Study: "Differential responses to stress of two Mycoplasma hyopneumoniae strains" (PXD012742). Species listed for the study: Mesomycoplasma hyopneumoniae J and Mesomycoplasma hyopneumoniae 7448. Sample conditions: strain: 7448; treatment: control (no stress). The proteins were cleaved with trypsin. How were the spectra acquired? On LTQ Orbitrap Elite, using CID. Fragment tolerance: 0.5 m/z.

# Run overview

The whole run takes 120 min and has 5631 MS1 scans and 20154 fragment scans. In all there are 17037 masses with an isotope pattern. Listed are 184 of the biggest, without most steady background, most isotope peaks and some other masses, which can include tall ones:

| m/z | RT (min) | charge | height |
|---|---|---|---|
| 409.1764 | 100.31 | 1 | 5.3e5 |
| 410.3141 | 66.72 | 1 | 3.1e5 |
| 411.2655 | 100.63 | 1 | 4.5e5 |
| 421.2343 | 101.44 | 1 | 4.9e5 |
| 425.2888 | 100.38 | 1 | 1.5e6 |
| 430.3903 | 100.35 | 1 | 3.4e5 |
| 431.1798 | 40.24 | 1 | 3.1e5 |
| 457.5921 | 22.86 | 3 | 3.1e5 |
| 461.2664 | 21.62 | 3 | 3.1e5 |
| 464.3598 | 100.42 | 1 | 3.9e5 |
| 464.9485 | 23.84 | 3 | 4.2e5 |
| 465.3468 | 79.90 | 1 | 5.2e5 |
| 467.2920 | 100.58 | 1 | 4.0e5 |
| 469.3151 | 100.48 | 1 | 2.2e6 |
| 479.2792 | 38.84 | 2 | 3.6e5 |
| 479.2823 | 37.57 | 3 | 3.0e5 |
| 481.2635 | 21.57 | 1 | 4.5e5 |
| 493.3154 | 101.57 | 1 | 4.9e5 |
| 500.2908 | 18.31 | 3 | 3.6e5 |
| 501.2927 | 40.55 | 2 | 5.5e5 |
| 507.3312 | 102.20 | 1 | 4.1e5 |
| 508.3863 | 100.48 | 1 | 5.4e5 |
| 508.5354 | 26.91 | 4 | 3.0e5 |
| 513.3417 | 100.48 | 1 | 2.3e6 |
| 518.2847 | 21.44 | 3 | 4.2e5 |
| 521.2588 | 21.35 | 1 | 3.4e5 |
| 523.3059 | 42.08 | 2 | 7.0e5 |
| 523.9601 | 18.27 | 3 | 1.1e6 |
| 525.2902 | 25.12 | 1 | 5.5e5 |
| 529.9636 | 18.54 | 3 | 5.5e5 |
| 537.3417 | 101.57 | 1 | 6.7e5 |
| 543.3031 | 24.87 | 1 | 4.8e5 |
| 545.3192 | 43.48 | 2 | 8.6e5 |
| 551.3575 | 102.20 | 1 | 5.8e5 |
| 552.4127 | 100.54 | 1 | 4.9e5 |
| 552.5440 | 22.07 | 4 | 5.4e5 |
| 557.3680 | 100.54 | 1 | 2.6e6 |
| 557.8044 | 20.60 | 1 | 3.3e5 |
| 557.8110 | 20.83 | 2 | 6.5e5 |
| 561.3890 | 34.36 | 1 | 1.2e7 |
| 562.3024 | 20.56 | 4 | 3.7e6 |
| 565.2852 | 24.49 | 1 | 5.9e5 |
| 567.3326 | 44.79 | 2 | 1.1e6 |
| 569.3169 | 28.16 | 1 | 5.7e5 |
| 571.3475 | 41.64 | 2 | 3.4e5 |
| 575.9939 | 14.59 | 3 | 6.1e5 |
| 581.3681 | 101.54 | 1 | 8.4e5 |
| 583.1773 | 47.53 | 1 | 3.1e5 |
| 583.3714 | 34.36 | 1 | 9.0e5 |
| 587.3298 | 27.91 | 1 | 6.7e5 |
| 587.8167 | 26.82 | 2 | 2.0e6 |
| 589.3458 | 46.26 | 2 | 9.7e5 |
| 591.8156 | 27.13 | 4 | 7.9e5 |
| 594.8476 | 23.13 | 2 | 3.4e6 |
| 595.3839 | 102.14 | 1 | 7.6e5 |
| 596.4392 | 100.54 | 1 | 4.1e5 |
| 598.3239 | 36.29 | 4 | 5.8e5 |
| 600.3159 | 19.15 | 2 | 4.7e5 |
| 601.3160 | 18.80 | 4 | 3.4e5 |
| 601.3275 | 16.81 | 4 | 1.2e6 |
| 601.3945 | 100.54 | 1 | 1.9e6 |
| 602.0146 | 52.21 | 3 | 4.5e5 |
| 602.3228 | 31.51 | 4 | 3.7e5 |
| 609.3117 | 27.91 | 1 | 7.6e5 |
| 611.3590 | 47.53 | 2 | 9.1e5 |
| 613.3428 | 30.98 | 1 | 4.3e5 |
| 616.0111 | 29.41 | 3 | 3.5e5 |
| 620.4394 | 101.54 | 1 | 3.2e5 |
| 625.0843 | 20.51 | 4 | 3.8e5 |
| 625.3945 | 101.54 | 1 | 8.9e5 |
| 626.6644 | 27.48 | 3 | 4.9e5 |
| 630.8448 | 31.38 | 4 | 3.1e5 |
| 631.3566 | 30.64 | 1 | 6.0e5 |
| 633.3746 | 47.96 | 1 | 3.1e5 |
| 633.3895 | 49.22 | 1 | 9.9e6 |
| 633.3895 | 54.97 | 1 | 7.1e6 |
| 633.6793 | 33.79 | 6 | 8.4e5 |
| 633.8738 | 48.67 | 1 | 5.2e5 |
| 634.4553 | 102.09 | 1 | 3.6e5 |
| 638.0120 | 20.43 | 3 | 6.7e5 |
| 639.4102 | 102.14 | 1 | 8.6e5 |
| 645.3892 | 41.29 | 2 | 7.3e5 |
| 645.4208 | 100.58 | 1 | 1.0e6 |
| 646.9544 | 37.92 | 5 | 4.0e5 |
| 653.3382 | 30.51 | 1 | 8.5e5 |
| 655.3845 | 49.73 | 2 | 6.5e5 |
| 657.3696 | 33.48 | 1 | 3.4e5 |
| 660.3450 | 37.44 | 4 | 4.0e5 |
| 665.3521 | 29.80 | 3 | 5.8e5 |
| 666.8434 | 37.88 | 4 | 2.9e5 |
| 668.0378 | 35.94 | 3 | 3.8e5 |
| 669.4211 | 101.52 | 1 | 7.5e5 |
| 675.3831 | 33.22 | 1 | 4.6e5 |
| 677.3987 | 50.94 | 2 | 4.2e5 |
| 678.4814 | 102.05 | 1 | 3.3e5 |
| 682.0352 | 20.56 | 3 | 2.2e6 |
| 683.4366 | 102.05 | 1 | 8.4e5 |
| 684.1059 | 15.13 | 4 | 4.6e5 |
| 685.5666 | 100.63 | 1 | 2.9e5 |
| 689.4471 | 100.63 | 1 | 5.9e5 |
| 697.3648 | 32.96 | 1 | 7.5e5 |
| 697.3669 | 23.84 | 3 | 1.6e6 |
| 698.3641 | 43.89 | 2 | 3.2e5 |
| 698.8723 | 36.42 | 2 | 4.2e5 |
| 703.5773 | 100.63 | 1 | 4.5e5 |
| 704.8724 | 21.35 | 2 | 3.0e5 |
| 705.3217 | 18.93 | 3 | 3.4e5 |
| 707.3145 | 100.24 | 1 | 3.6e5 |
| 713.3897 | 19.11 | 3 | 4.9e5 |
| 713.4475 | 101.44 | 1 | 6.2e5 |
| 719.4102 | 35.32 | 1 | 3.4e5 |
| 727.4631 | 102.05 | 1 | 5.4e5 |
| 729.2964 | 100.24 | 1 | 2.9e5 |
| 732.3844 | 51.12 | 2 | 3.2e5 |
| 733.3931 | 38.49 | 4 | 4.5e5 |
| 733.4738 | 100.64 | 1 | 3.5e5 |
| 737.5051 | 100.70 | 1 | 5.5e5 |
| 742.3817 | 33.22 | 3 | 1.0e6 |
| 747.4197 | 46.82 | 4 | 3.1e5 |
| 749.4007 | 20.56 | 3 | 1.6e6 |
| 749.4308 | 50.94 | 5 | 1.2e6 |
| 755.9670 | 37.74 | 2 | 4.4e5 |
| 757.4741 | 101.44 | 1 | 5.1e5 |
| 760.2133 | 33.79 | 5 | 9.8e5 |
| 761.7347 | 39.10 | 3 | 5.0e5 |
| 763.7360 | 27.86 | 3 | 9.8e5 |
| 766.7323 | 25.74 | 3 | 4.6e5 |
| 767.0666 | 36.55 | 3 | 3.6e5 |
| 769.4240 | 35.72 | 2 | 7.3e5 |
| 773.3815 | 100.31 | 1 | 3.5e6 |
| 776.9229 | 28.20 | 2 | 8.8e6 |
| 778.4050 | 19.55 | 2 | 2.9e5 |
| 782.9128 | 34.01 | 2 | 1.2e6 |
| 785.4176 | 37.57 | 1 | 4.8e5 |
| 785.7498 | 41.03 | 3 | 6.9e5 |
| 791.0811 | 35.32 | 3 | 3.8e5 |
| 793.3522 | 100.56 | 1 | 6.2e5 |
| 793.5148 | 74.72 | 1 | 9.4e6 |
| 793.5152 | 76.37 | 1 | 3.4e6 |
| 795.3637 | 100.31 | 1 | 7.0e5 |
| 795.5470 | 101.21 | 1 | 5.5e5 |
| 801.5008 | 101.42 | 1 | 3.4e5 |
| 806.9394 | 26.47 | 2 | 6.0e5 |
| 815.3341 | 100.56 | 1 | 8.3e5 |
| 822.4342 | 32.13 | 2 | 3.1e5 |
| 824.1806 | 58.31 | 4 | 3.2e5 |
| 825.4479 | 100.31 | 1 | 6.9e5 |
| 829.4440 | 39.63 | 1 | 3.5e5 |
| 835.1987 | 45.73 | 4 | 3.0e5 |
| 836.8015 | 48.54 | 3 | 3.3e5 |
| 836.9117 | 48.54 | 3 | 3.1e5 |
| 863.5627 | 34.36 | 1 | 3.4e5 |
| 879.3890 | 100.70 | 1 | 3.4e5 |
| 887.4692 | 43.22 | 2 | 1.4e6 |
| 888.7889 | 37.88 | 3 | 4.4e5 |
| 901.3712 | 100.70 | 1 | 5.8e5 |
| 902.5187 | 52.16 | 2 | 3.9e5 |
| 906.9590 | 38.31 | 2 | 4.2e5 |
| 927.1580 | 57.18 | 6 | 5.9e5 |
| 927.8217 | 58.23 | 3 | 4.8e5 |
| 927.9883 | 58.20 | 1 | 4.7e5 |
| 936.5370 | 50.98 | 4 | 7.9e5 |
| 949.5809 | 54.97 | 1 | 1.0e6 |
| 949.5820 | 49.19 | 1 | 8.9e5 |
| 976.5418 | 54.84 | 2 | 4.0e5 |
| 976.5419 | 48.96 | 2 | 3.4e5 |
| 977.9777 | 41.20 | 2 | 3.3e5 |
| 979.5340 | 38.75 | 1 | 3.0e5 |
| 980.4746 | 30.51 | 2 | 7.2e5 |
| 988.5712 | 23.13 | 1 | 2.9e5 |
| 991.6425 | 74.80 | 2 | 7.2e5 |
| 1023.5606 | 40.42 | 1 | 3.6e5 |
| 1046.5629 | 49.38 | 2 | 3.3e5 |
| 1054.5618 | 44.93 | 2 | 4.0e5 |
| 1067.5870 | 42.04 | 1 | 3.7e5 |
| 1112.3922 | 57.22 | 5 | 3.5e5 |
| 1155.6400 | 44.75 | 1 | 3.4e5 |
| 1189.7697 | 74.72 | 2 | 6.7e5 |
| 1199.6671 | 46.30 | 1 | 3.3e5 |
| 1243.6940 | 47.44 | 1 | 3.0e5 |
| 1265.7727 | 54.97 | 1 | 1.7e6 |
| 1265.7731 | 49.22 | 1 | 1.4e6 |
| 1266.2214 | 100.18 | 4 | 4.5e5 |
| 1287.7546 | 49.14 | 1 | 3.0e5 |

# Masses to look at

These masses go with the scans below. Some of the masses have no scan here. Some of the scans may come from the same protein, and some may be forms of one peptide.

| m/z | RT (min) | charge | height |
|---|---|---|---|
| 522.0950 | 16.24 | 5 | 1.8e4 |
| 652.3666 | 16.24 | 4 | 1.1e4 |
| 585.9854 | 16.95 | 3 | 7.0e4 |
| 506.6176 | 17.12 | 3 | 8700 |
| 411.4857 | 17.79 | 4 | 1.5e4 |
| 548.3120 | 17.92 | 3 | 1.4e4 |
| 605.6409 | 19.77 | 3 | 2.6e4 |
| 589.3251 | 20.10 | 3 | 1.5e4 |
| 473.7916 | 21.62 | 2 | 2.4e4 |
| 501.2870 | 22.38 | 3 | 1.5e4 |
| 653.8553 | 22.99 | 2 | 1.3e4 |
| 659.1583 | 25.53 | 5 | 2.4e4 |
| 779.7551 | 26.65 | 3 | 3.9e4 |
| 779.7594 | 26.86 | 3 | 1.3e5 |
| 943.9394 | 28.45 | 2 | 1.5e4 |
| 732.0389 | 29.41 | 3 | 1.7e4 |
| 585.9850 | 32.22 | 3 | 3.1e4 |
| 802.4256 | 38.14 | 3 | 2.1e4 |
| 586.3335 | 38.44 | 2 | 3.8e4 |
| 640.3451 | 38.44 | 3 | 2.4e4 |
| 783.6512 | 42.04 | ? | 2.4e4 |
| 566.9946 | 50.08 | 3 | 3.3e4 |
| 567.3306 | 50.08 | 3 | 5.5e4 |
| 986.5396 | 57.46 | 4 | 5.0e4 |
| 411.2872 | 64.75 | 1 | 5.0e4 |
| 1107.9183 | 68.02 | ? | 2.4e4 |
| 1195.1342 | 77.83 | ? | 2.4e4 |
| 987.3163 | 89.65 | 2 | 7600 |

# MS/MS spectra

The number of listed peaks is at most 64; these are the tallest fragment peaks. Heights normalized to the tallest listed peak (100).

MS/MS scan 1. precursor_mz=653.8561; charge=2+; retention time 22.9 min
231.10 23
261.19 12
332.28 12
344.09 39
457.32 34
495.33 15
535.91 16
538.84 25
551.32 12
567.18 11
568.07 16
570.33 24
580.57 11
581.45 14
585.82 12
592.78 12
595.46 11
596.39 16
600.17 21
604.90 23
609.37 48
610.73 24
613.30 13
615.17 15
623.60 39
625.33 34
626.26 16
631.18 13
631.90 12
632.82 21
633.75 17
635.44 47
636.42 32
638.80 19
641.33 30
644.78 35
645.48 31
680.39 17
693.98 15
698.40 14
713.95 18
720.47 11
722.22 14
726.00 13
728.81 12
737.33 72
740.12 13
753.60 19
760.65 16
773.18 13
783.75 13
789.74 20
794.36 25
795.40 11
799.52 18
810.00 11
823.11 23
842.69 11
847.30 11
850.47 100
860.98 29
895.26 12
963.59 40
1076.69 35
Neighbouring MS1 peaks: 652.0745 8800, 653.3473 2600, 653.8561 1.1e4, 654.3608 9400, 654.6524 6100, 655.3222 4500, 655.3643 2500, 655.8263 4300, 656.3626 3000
What it could be:
  TELILQNYANK: almost certain, 99%
From: Peptide chain release factor 1 (prfA, Q4A8M6)
Identified fragments: 850.47 y7, 737.33 y6, 609.37 y5, 963.59 y8, 344.09 b3, 644.78 parent-H2O 2+, 1076.69 y9, 457.32 b4, 538.84 y9 2+, 570.33 b5, 231.10 b2, 680.39 b6-H2O, 495.33 y4, 698.40 b6, 332.28 y3, 261.19 y2

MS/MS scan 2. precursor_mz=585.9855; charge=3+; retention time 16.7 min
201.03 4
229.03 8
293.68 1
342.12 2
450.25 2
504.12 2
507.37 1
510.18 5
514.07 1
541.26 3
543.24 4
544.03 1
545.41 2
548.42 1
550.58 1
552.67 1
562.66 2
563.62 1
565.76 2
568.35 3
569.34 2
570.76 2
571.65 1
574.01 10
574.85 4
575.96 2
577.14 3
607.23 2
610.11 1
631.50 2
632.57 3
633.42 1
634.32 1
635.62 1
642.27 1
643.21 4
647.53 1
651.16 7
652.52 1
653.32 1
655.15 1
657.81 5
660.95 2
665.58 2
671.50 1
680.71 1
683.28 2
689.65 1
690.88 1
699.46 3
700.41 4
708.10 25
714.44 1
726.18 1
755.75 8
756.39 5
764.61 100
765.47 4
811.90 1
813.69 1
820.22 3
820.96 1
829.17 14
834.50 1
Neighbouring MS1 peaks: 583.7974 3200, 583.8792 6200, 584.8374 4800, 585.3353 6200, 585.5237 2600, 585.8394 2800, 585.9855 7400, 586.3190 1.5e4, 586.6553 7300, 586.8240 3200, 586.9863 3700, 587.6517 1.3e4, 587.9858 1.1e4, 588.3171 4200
What it could be:
  VELNSQSVAKNPLNSR: almost certain, 99%
From: Small ribosomal subunit protein uS5 (rpsE, Q4A8I8)
Identified fragments: 764.61 y14 2+, 708.10 y13 2+, 829.17 y15 2+, 229.03 b2, 651.16 y12 2+, 201.03 a2, 700.41 y6, 568.35 y5-H2O, 450.25 y8 2+, 607.23 y11 2+

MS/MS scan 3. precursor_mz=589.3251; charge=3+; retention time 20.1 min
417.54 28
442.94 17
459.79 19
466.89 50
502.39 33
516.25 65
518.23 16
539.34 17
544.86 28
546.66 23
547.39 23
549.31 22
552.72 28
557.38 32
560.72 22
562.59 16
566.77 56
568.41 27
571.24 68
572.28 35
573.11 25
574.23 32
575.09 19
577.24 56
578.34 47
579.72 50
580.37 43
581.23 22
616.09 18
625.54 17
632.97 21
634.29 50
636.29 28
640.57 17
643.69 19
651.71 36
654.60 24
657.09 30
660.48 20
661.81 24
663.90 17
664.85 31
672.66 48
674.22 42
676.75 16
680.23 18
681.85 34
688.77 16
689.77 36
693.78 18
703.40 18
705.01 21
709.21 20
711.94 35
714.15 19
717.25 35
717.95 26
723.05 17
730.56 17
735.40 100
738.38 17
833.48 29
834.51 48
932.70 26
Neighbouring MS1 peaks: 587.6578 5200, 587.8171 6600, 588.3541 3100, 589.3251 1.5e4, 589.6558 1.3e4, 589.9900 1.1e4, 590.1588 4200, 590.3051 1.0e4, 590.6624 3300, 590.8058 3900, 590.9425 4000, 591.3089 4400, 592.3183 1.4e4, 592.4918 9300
What it could be:
  ITHIPTGIVVTSQDER: almost certain, 99%
From: Peptide chain release factor 1 (prfA, Q4A8M6)
Identified fragments: 735.40 y6, 516.25 b10 2+, 566.77 b11 2+, 634.29 y5, 466.89 b9 2+, 834.51 y7, 651.71 y12 2+, 833.48 b8, 417.54 b8 2+, 932.70 b9, 547.39 y4

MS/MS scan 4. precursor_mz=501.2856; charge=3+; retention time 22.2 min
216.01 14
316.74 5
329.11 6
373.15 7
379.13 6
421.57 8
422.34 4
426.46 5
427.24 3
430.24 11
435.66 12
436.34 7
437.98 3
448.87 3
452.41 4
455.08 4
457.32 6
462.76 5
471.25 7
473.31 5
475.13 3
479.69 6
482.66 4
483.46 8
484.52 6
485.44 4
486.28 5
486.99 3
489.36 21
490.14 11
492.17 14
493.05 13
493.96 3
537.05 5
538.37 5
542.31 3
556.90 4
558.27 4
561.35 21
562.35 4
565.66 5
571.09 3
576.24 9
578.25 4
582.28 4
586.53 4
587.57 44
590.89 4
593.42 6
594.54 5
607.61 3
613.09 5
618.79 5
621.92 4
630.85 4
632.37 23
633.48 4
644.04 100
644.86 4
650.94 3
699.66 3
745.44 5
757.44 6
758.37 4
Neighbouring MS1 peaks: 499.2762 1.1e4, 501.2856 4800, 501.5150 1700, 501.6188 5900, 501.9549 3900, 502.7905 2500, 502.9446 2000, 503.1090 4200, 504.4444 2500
What it could be:
  SQIGNKEIAMGILK: almost certain, 99%
From: Peptide chain release factor 1 (prfA, Q4A8M6)
Identified fragments: 644.04 y12 2+, 587.57 y11 2+, 632.37 y6, 561.35 y5, 216.01 b2, 435.66 b8 2+, 430.24 y4, 329.11 b3, 745.44 y7, 562.35 y5 M+1, 633.48 y6 M+1

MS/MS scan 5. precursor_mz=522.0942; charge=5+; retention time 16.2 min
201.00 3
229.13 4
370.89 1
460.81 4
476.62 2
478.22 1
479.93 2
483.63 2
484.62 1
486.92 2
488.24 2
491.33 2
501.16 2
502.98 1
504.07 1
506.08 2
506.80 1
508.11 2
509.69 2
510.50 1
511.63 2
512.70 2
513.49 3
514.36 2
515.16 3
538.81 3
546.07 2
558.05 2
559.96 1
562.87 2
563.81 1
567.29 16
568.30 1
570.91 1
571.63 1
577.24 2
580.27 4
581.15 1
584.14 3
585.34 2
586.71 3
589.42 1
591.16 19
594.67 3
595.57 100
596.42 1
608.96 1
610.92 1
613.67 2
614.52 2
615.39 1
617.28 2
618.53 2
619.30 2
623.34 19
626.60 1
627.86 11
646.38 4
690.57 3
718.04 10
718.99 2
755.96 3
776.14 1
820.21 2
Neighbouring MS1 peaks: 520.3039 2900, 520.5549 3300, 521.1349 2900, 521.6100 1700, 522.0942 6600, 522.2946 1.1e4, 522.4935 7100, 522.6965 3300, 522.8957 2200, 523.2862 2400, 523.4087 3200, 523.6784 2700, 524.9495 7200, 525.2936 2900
What it could be:
  VELNSQSVAKNPLNSREVKPIQR: almost certain, 99%
From: Small ribosomal subunit protein uS5 (rpsE, Q4A8I8)
Identified fragments: 623.34 y5-H2O or b17 3+, 718.04 y19 3+, 229.13 b2

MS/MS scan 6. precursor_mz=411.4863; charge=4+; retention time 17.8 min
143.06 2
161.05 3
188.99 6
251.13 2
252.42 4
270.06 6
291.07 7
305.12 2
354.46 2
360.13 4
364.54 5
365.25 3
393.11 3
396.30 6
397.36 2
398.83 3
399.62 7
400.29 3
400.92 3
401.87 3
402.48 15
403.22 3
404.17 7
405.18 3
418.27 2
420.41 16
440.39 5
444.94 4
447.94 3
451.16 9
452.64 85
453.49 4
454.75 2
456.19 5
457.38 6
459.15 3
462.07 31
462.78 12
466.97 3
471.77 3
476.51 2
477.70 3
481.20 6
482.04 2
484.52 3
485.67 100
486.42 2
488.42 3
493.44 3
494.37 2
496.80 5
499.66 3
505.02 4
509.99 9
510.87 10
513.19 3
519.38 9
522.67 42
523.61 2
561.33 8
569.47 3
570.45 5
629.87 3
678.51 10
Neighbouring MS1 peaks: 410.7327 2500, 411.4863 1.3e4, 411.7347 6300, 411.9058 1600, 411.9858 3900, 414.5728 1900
What it could be:
  STVPHEIAVKYLASK: almost certain, 99%
From: Small ribosomal subunit protein uS5 (rpsE, Q4A8I8)
Identified fragments: 485.67 y13 3+, 452.64 y12 3+, 420.41 y11 3+, 678.51 y12 2+, 519.38 y14 3+, 305.12 y3

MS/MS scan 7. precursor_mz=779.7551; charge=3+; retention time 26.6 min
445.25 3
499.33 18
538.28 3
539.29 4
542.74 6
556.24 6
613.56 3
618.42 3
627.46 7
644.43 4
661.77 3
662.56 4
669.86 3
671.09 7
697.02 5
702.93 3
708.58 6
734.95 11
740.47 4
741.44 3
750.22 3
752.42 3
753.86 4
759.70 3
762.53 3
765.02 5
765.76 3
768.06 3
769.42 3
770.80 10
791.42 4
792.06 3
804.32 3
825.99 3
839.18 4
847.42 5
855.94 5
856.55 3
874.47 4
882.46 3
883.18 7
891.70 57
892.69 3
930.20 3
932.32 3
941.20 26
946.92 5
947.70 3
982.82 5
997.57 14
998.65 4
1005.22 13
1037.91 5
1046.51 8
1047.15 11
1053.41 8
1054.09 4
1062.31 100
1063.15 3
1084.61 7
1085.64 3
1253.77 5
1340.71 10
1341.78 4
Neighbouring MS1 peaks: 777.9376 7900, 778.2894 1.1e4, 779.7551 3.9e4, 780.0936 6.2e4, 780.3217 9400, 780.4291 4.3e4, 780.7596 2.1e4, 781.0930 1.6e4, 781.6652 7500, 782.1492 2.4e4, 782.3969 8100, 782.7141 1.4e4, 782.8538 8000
What it could be:
  TINQVAELRDLSPQQAQAQKV: almost certain, 99%
From: Small ribosomal subunit protein uS5 (rpsE, Q4A8I8)
Identified fragments: 1062.31 y19 2+, 891.70 y16 2+, 941.20 y17 2+, 499.33 y9 2+, 997.57 y9, 1005.22 y18 2+, 734.95 y13 2+, 1340.71 b12, 1084.61 y10, 1253.77 b11, 791.42 y14 2+, 998.65 y9 M+1, 644.43 y6, 1341.78 b12 M+1, 539.29 b5-NH3, 445.25 y4, 538.28 b5-H2O, 1085.64 y10 M+1

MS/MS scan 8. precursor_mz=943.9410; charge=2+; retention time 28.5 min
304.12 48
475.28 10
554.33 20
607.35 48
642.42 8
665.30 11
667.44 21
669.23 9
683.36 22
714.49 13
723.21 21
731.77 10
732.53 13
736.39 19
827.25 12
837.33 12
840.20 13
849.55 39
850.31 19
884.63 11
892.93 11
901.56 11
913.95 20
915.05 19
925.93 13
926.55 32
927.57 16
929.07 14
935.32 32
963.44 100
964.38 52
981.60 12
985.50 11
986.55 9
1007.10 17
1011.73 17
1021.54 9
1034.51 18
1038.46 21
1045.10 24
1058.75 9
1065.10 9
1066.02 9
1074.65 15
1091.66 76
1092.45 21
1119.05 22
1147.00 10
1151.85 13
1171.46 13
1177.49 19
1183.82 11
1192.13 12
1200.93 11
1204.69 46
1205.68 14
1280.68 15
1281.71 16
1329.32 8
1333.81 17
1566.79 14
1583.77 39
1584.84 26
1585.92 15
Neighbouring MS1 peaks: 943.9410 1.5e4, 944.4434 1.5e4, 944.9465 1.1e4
What it could be:
  [-17.0265]-QPSEEELKNLESTDER: almost certain, 99%
From: 5'-nucleotidase (MHP7448_0630, Q4A797)
Identified fragments: 963.44 y8, 1091.66 y9, 964.38 y8 M+1, 304.12 y2, 607.35 y5, 1204.69 y10, 849.55 y7, 1583.77 b14, 935.32 parent-H2O 2+, 1584.84 b14 M+1, 683.36 b6, 667.44 y11 2+, 1038.46 b9, 554.33 b5, 736.39 y6, 1333.81 y11, 1280.68 b11, 1205.68 y10 M+1, 1566.79 b14-NH3, 840.20 y14 2+, 665.30 b6-H2O, 1021.54 b9-NH3

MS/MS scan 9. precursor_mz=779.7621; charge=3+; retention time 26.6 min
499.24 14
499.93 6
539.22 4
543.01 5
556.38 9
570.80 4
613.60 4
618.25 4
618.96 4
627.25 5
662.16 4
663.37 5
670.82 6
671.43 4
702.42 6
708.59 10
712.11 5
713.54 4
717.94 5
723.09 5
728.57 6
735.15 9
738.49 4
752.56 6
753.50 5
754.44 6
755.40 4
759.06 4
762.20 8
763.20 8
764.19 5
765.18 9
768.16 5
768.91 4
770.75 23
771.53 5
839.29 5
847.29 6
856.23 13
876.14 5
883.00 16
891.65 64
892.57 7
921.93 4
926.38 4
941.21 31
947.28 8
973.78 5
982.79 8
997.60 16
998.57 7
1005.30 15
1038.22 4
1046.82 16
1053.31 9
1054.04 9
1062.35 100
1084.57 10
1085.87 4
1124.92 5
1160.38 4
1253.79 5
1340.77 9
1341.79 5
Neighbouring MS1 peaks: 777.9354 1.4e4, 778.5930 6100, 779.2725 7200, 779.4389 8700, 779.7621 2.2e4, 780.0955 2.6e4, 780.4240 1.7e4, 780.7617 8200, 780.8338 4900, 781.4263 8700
The same precursor as scan 7 and at about the same time. The peaks in common include scan 7's y9, y9 2+, y10, y13 2+, y16 2+, y17 2+, y18 2+ and y19 2+.
What it could be:
  TINQVAELRDLSPQQAQAQKV: almost certain, 99%
From: Small ribosomal subunit protein uS5 (rpsE, Q4A8I8)
Identified fragments: 1062.35 y19 2+, 891.65 y16 2+, 941.21 y17 2+, 997.60 y9, 1046.82 b19 2+, 1005.30 y18 2+, 499.24 y9 2+, 856.23 y15 2+, 708.59 y19 3+, 1084.57 y10, 1340.77 b12, 735.15 y13 2+, 556.38 b5, 1053.31 y19-H2O 2+, 947.28 b17 2+, 982.79 b18 2+, 998.57 y9 M+1, 754.44 y7-H2O, 1253.79 b11, 543.01 y10 2+, 1341.79 b12 M+1, 738.49 b7-H2O

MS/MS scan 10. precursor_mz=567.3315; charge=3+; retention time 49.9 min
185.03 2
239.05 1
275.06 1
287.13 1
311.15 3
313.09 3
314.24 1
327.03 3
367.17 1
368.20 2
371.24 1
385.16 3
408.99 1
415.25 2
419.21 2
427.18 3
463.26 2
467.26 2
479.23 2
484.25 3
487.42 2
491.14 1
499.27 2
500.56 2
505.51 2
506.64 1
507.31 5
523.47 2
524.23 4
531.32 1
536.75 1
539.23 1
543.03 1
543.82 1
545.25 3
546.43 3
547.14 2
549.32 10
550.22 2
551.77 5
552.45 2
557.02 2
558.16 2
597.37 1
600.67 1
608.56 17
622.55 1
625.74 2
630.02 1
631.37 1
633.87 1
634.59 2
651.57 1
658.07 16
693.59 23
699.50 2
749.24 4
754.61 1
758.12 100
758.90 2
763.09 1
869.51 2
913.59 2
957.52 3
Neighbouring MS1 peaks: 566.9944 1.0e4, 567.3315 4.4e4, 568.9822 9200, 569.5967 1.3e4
What it could be:
  AIEAVLEDLAKITGQK as its M+1 isotope: almost certain, 99%
From: Large ribosomal subunit protein uL5 (rplE, Q4A8I3)
Identified fragments: 758.12 y14 2+, 693.59 y13 2+, 608.56 y11 2+, 658.07 y12 2+, 551.77 y10 2+, 484.25 b5, 385.16 b4, 185.03 b2

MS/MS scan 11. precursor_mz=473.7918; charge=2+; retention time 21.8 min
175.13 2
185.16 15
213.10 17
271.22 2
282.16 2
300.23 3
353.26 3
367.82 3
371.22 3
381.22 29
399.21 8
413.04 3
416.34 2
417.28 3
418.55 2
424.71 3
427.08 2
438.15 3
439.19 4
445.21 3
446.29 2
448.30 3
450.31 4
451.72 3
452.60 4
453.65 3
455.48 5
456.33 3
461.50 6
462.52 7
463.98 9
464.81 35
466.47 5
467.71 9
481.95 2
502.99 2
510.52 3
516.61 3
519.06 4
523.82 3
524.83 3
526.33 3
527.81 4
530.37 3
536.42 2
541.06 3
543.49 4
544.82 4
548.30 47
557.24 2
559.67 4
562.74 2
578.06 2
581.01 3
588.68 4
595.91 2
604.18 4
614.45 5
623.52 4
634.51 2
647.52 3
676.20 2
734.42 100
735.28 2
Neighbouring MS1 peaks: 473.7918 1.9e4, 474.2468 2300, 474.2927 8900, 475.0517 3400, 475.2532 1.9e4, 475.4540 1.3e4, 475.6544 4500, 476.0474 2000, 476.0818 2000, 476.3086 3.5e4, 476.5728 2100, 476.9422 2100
What it could be:
  LVSVPIYR: almost certain, 99%
From: Small ribosomal subunit protein uS5 (rpsE, Q4A8I8)
Identified fragments: 734.42 y6, 548.30 y4, 464.81 parent-H2O 2+, 381.22 b4-H2O, 213.10 b2, 185.16 a2, 399.21 b4, 300.23 b3, 282.16 b3-H2O, 175.13 y1, 735.28 y6 M+1

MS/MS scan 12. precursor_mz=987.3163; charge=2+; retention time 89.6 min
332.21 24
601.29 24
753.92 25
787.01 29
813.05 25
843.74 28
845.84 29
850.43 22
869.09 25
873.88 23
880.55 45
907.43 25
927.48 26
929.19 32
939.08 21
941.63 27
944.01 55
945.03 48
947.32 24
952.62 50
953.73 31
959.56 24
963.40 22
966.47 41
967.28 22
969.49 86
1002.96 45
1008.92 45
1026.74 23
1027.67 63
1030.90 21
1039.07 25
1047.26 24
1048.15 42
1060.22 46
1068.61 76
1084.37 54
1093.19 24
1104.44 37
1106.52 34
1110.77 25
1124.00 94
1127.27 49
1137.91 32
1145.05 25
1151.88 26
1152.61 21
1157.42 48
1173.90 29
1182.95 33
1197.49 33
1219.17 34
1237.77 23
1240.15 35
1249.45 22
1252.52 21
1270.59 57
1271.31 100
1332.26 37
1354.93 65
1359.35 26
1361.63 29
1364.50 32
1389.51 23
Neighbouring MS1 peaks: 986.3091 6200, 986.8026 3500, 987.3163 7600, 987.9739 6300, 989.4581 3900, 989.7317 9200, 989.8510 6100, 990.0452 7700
What it could be: no confident match

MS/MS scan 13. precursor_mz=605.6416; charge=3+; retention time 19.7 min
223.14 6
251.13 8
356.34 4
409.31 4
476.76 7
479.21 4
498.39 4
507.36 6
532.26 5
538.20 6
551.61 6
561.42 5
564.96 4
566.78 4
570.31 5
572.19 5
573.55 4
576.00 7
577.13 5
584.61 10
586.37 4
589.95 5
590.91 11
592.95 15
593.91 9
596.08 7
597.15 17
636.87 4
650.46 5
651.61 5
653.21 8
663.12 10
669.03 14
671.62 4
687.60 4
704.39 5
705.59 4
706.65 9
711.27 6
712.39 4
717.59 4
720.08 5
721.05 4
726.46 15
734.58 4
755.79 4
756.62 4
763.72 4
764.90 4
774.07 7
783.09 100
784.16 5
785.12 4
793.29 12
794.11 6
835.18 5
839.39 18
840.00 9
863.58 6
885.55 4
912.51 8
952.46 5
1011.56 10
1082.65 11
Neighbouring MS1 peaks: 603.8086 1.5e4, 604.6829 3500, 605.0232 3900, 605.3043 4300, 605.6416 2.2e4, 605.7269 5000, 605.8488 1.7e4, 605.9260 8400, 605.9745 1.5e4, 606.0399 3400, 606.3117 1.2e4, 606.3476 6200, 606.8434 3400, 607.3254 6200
What it could be:
  HILDLAAEGNKDEFSR: almost certain, 99%
From: 5'-nucleotidase (MHP7448_0630, Q4A797)
Identified fragments: 783.09 y14 2+, 839.39 y15 2+, 726.46 y13 2+, 669.03 y12 2+, 663.12 b6, 653.21 y5, 251.13 b2, 476.76 y8 2+, 223.14 a2, 538.20 y4, 952.46 y8, 479.21 b4, 409.31 y3

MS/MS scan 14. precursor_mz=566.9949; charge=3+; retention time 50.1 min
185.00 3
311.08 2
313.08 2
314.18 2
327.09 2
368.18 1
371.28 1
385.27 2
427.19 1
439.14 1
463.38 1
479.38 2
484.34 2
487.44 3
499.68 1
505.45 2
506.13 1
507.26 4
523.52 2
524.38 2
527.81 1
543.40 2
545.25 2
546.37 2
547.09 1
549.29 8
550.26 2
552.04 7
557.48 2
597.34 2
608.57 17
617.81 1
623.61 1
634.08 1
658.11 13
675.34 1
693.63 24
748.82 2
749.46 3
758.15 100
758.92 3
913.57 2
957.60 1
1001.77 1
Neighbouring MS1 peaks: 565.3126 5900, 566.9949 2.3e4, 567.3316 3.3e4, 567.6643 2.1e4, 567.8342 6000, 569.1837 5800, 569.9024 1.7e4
What it could be:
  AIEAVLEDLAKITGQK: almost certain, 99%
From: Large ribosomal subunit protein uL5 (rplE, Q4A8I3)
Identified fragments: 758.15 y14 2+, 693.63 y13 2+, 608.57 y11 2+, 658.11 y12 2+, 552.04 y10 2+, 185.00 b2, 487.44 y9 2+, 484.34 b5

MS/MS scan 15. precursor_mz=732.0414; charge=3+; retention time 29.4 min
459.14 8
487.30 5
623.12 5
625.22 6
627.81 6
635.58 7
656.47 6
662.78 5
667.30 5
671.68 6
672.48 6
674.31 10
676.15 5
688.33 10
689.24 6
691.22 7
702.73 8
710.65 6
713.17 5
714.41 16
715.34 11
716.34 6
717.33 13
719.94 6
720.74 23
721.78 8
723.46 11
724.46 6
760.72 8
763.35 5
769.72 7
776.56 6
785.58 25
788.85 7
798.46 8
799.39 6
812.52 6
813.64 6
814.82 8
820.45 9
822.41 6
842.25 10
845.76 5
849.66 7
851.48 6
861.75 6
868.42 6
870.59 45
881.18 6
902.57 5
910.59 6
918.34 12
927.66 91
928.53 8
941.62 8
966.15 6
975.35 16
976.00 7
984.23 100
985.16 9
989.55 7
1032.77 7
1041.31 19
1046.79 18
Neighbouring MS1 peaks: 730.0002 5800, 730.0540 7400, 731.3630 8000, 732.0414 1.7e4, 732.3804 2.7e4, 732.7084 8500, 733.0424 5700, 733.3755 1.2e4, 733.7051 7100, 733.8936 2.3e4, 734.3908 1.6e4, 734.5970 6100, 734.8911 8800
What it could be:
  ININGLTQASESDFSKNEVK: almost certain, 99%
From: Uncharacterized protein (MHP7448_0355, Q4A813)
Identified fragments: 984.23 y18 2+, 927.66 y17 2+, 870.59 y16 2+, 785.58 y14 2+, 1041.31 y19 2+, 842.25 y15 2+, 625.22 b6, 851.48 y7

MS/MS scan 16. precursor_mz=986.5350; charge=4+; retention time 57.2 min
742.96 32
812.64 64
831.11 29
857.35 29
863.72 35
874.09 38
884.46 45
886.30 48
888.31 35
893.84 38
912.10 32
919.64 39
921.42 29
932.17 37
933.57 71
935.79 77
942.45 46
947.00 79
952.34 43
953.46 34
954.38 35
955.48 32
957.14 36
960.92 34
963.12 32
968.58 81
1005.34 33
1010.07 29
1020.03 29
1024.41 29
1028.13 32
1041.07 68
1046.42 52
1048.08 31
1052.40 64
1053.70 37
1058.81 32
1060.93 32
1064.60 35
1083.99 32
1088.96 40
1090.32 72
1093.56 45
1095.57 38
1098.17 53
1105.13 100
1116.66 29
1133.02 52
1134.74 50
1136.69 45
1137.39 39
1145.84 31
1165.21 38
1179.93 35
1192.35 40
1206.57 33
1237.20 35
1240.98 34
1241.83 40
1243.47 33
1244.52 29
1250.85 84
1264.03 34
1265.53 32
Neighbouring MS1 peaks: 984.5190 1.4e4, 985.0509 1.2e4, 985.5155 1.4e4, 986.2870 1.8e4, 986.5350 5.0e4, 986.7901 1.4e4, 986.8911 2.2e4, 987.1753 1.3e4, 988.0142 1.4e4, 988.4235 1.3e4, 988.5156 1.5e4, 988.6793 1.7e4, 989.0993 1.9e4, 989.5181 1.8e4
What it could be: unassigned

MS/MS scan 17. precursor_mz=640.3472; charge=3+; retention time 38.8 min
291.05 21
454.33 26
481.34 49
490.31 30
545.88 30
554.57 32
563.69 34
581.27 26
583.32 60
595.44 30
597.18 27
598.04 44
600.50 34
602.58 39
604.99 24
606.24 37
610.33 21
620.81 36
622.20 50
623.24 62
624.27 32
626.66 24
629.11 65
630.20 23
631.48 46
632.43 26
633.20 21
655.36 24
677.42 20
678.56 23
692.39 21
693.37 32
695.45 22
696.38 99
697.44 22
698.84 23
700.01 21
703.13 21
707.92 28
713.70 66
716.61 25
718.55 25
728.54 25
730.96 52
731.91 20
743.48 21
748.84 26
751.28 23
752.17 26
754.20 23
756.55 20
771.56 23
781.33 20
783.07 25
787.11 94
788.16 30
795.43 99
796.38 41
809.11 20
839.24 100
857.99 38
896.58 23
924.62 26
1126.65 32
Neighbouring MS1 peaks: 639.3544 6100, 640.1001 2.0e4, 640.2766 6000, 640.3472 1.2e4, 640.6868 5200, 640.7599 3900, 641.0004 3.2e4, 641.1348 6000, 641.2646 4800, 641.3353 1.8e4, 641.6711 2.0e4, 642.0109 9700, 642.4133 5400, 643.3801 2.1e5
What it could be:
  IEIEINPSDLKIDTYR: almost certain, 98%
From: Peptide chain release factor 1 (prfA, Q4A8M6)
Identified fragments: 839.24 y14 2+, 795.43 y6, 796.38 y6 M+1, 896.58 b8, 695.45 b6-NH3

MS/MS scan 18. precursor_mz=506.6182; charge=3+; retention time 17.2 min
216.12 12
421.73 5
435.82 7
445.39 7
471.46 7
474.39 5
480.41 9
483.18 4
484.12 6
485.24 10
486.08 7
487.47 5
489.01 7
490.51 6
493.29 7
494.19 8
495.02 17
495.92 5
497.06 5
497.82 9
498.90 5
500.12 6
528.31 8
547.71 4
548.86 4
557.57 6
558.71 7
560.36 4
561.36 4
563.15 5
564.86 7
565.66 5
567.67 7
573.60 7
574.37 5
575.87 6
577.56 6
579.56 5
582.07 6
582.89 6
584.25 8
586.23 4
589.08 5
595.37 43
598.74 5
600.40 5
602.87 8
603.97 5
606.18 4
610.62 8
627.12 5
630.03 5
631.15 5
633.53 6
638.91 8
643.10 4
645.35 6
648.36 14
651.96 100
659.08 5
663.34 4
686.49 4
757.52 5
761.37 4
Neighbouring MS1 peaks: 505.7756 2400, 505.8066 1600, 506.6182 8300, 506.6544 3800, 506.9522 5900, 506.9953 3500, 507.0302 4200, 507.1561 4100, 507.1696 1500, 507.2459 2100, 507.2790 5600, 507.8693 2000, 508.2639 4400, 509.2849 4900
Against scan 4, the neutral mass is about 16.00 Da heavier. Shared peaks include that scan's b2. Moved by the same mass, divided by the ion's charge: that scan's y6 to 648.36, y7 to 761.37, y11 2+ to 595.37, y12 2+ to 651.96.
What it could be:
  SQIGNKEIAM[+15.9949]GILK: almost certain, 99%
From: Peptide chain release factor 1 (prfA, Q4A8M6)
Identified fragments: 651.96 y12 2+, 595.37 y11 2+, 648.36 y6, 216.12 b2, 757.52 b7, 761.37 y7

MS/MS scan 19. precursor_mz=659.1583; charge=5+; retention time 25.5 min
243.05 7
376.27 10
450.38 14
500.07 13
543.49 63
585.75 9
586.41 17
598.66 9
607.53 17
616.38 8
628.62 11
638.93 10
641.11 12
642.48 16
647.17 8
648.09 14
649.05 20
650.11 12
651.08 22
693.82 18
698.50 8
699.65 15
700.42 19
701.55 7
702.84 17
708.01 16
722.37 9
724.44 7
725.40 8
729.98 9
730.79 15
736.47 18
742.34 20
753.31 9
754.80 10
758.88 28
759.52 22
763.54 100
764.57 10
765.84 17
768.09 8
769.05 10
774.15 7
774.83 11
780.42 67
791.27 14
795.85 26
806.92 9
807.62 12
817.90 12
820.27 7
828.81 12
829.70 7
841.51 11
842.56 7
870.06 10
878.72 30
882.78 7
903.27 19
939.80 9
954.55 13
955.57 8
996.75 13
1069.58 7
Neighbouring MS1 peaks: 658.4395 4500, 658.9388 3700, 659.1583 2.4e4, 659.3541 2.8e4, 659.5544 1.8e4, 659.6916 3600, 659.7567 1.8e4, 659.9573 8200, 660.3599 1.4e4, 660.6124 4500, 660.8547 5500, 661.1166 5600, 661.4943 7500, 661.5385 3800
Compared with scan 2, this peptide measures about 1535.82 Da heavier. Recurring here: scan 2's y6, y8 2+, y11 2+, y12 2+ and y13 2+.
What it could be:
  LENQKDLLNQDPKVELNSQSVAKNPLNSR: almost certain, 99%
From: Small ribosomal subunit protein uS5 (rpsE, Q4A8I8)
Identified fragments: 780.42 y21 3+, 543.49 y10 2+, 878.72 y16 2+, 651.08 y12 2+, 742.34 y20 3+, 700.42 y6, 586.41 y5, 607.53 y11 2+, 708.01 y13 2+, 450.38 y8 2+, 954.55 b8, 996.75 b17 2+, 841.51 b7, 376.27 y3, 769.05 b13 2+, 939.80 b16 2+, 955.57 b8 M+1, 842.56 b7 M+1, 701.55 y6 M+1, 243.05 b2

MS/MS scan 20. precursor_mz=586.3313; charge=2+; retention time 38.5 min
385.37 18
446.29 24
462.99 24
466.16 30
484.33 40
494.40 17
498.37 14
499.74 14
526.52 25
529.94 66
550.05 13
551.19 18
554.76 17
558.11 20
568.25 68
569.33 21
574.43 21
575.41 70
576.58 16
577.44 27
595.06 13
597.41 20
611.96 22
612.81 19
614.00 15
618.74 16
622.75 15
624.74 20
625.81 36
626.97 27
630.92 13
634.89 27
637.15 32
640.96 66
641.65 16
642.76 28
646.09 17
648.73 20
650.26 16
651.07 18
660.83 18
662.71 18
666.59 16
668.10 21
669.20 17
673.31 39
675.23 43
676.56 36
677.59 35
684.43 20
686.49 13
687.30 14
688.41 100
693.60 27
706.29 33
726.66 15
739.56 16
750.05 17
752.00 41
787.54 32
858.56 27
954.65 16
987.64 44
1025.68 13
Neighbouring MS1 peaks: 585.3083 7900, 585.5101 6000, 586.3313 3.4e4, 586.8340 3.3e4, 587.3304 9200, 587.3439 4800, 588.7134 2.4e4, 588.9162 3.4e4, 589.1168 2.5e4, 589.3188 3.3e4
What it could be:
  AIEAVLEDLAK: almost certain, 99%
From: Large ribosomal subunit protein uL5 (rplE, Q4A8I3)
Identified fragments: 688.41 y6, 575.41 y5, 987.64 y9, 484.33 b5, 787.54 y7, 858.56 y8, 577.44 parent-H2O 2+, 446.29 y4, 597.41 b6, 385.37 b4, 494.40 y9 2+, 576.58 y5 M+1, 954.65 b9, 1025.68 b10

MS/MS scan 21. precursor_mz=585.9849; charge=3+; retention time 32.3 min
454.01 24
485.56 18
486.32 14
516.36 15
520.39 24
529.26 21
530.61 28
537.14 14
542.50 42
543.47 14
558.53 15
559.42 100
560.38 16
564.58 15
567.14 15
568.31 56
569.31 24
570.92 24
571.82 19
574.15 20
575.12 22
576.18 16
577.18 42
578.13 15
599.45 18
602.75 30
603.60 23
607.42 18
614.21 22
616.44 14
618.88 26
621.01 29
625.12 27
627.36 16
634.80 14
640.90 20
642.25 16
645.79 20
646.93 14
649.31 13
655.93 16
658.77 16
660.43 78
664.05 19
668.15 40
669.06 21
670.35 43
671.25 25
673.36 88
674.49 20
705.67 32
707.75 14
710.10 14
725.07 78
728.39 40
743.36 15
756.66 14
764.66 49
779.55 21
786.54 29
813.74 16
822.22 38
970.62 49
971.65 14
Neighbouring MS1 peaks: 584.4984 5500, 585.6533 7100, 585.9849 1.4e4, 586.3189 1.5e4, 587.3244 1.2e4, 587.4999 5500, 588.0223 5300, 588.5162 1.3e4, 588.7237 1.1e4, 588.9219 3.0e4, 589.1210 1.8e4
What it could be:
  IDEKIEIEINPSDLK: almost certain, 99%
From: Peptide chain release factor 1 (prfA, Q4A8M6)
Identified fragments: 559.42 y5, 673.36 y6, 970.62 b8, 764.66 y13 2+, 542.50 b9 2+, 728.39 b6, 822.22 y14 2+, 786.54 y7, 674.49 y6 M+1, 599.45 b5 or b10 2+, 560.38 y5 M+1, 971.65 b8 M+1

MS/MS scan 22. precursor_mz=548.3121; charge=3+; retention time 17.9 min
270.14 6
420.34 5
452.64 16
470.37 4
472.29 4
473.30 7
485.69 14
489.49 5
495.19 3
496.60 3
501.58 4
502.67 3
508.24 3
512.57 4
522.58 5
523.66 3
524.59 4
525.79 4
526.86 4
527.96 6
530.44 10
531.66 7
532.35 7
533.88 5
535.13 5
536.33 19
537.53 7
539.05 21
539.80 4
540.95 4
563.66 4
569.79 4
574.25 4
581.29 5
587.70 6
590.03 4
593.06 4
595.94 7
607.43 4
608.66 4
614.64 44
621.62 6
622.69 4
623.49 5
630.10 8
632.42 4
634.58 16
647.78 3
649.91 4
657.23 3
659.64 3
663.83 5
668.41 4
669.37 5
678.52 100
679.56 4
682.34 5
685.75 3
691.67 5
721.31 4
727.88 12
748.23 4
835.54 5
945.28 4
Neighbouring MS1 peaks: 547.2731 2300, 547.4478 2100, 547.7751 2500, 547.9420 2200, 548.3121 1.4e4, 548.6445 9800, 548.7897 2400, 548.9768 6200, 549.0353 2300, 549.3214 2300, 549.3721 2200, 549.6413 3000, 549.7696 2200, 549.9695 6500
Same neutral mass as scan 6, in a different charge state and at about the same time. The peaks in common include scan 6's y12 2+, y12 3+ and y13 3+.
What it could be:
  STVPHEIAVKYLASK: almost certain, 99%
From: Small ribosomal subunit protein uS5 (rpsE, Q4A8I8)
Identified fragments: 678.52 y12 2+, 452.64 y12 3+, 485.69 y13 3+, 727.88 y13 2+, 630.10 y11 2+, 835.54 b8, 581.29 y5

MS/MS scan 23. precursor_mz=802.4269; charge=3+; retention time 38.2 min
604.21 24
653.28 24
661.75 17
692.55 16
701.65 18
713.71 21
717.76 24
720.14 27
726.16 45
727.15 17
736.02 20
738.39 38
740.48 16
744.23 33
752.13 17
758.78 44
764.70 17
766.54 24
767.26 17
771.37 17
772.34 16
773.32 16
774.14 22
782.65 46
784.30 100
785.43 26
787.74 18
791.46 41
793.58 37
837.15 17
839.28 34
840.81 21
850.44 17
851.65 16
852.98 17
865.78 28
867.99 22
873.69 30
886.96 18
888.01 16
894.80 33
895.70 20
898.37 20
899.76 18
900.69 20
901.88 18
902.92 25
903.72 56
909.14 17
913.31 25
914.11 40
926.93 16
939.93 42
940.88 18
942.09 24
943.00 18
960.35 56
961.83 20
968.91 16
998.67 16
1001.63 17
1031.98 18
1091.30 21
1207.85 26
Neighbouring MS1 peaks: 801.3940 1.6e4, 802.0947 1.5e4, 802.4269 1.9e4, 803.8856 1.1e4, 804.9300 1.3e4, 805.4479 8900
What it could be:
  IDEKIEIEINPSDLKIDTYR as its M+1 isotope: less likely, 30%
  IDEKIEIEIN[+0.9840]PSDLKIDTYR: less likely, 30%
From: Peptide chain release factor 1 (prfA, Q4A8M6), if the peptide is right
Identified fragments, assuming the first: 960.35 y16 2+, 903.72 y15 2+, 782.65 y13 2+, 726.16 y18 3+, 839.28 y14 2+, 744.23 b19 3+

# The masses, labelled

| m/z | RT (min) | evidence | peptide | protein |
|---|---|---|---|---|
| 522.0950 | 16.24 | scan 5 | VELNSQSVAKNPLNSREVKPIQR | rpsE |
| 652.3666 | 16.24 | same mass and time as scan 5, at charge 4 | VELNSQSVAKNPLNSREVKPIQR | rpsE |
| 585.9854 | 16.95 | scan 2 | VELNSQSVAKNPLNSR | rpsE |
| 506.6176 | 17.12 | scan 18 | SQIGNKEIAM[+15.9949]GILK | prfA |
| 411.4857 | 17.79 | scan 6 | STVPHEIAVKYLASK | rpsE |
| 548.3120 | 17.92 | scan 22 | STVPHEIAVKYLASK | rpsE |
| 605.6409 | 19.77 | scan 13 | HILDLAAEGNKDEFSR | 5'-nucleotidase (Q4A797) |
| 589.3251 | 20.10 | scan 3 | ITHIPTGIVVTSQDER | prfA |
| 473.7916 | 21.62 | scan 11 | LVSVPIYR | rpsE |
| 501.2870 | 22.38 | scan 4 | SQIGNKEIAMGILK | prfA |
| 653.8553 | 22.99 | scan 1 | TELILQNYANK | prfA |
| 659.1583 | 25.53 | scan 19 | LENQKDLLNQDPKVELNSQSVAKNPLNSR | rpsE |
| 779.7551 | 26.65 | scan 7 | TINQVAELRDLSPQQAQAQKV | rpsE |
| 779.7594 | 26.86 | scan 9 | TINQVAELRDLSPQQAQAQKV | rpsE |
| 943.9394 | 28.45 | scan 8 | [-17.0265]-QPSEEELKNLESTDER | 5'-nucleotidase (Q4A797) |
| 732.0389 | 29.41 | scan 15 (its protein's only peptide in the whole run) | ININGLTQASESDFSKNEVK | Uncharacterized protein (Q4A813) (rests on one peptide) |
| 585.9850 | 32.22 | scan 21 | IDEKIEIEINPSDLK | prfA |
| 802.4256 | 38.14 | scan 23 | IDEKIEIEINPSDLKIDTYR as its M+1 isotope (only a guess) | prfA, if the peptide is right |
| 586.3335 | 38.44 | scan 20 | AIEAVLEDLAK | rplE |
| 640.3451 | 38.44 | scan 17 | IEIEINPSDLKIDTYR | prfA |
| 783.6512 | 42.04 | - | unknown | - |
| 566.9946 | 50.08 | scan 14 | AIEAVLEDLAKITGQK | rplE |
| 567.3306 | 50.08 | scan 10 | AIEAVLEDLAKITGQK as its M+1 isotope | rplE |
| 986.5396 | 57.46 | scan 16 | unknown | - |
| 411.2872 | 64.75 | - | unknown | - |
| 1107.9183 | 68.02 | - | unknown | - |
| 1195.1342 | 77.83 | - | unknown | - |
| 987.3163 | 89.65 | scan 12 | unknown | - |

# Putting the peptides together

- Scans 1, 3, 4, 17, 18 and 21: 5 peptides of Peptide chain release factor 1 (prfA, Q4A8M6). These scans cover residues 212-231, 249-278 and 351-361 of its 361 residues. Scan 23 may belong here too.
- Scans 2, 5, 6, 7, 9, 11, 19 and 22: 6 peptides of Small ribosomal subunit protein uS5 (rpsE, Q4A8I8). These scans cover residues 5-40, 117-124, 126-140 and 196-216 of its 216 residues.
- Scans 8 and 13: 2 peptides of 5'-nucleotidase (MHP7448_0630, Q4A797). These scans cover residues 217-232 and 245-260 of its 714 residues.
- Scans 10, 14 and 20: 2 peptides of Large ribosomal subunit protein uL5 (rplE, Q4A8I3). These scans cover residues 49-64 of its 181 residues.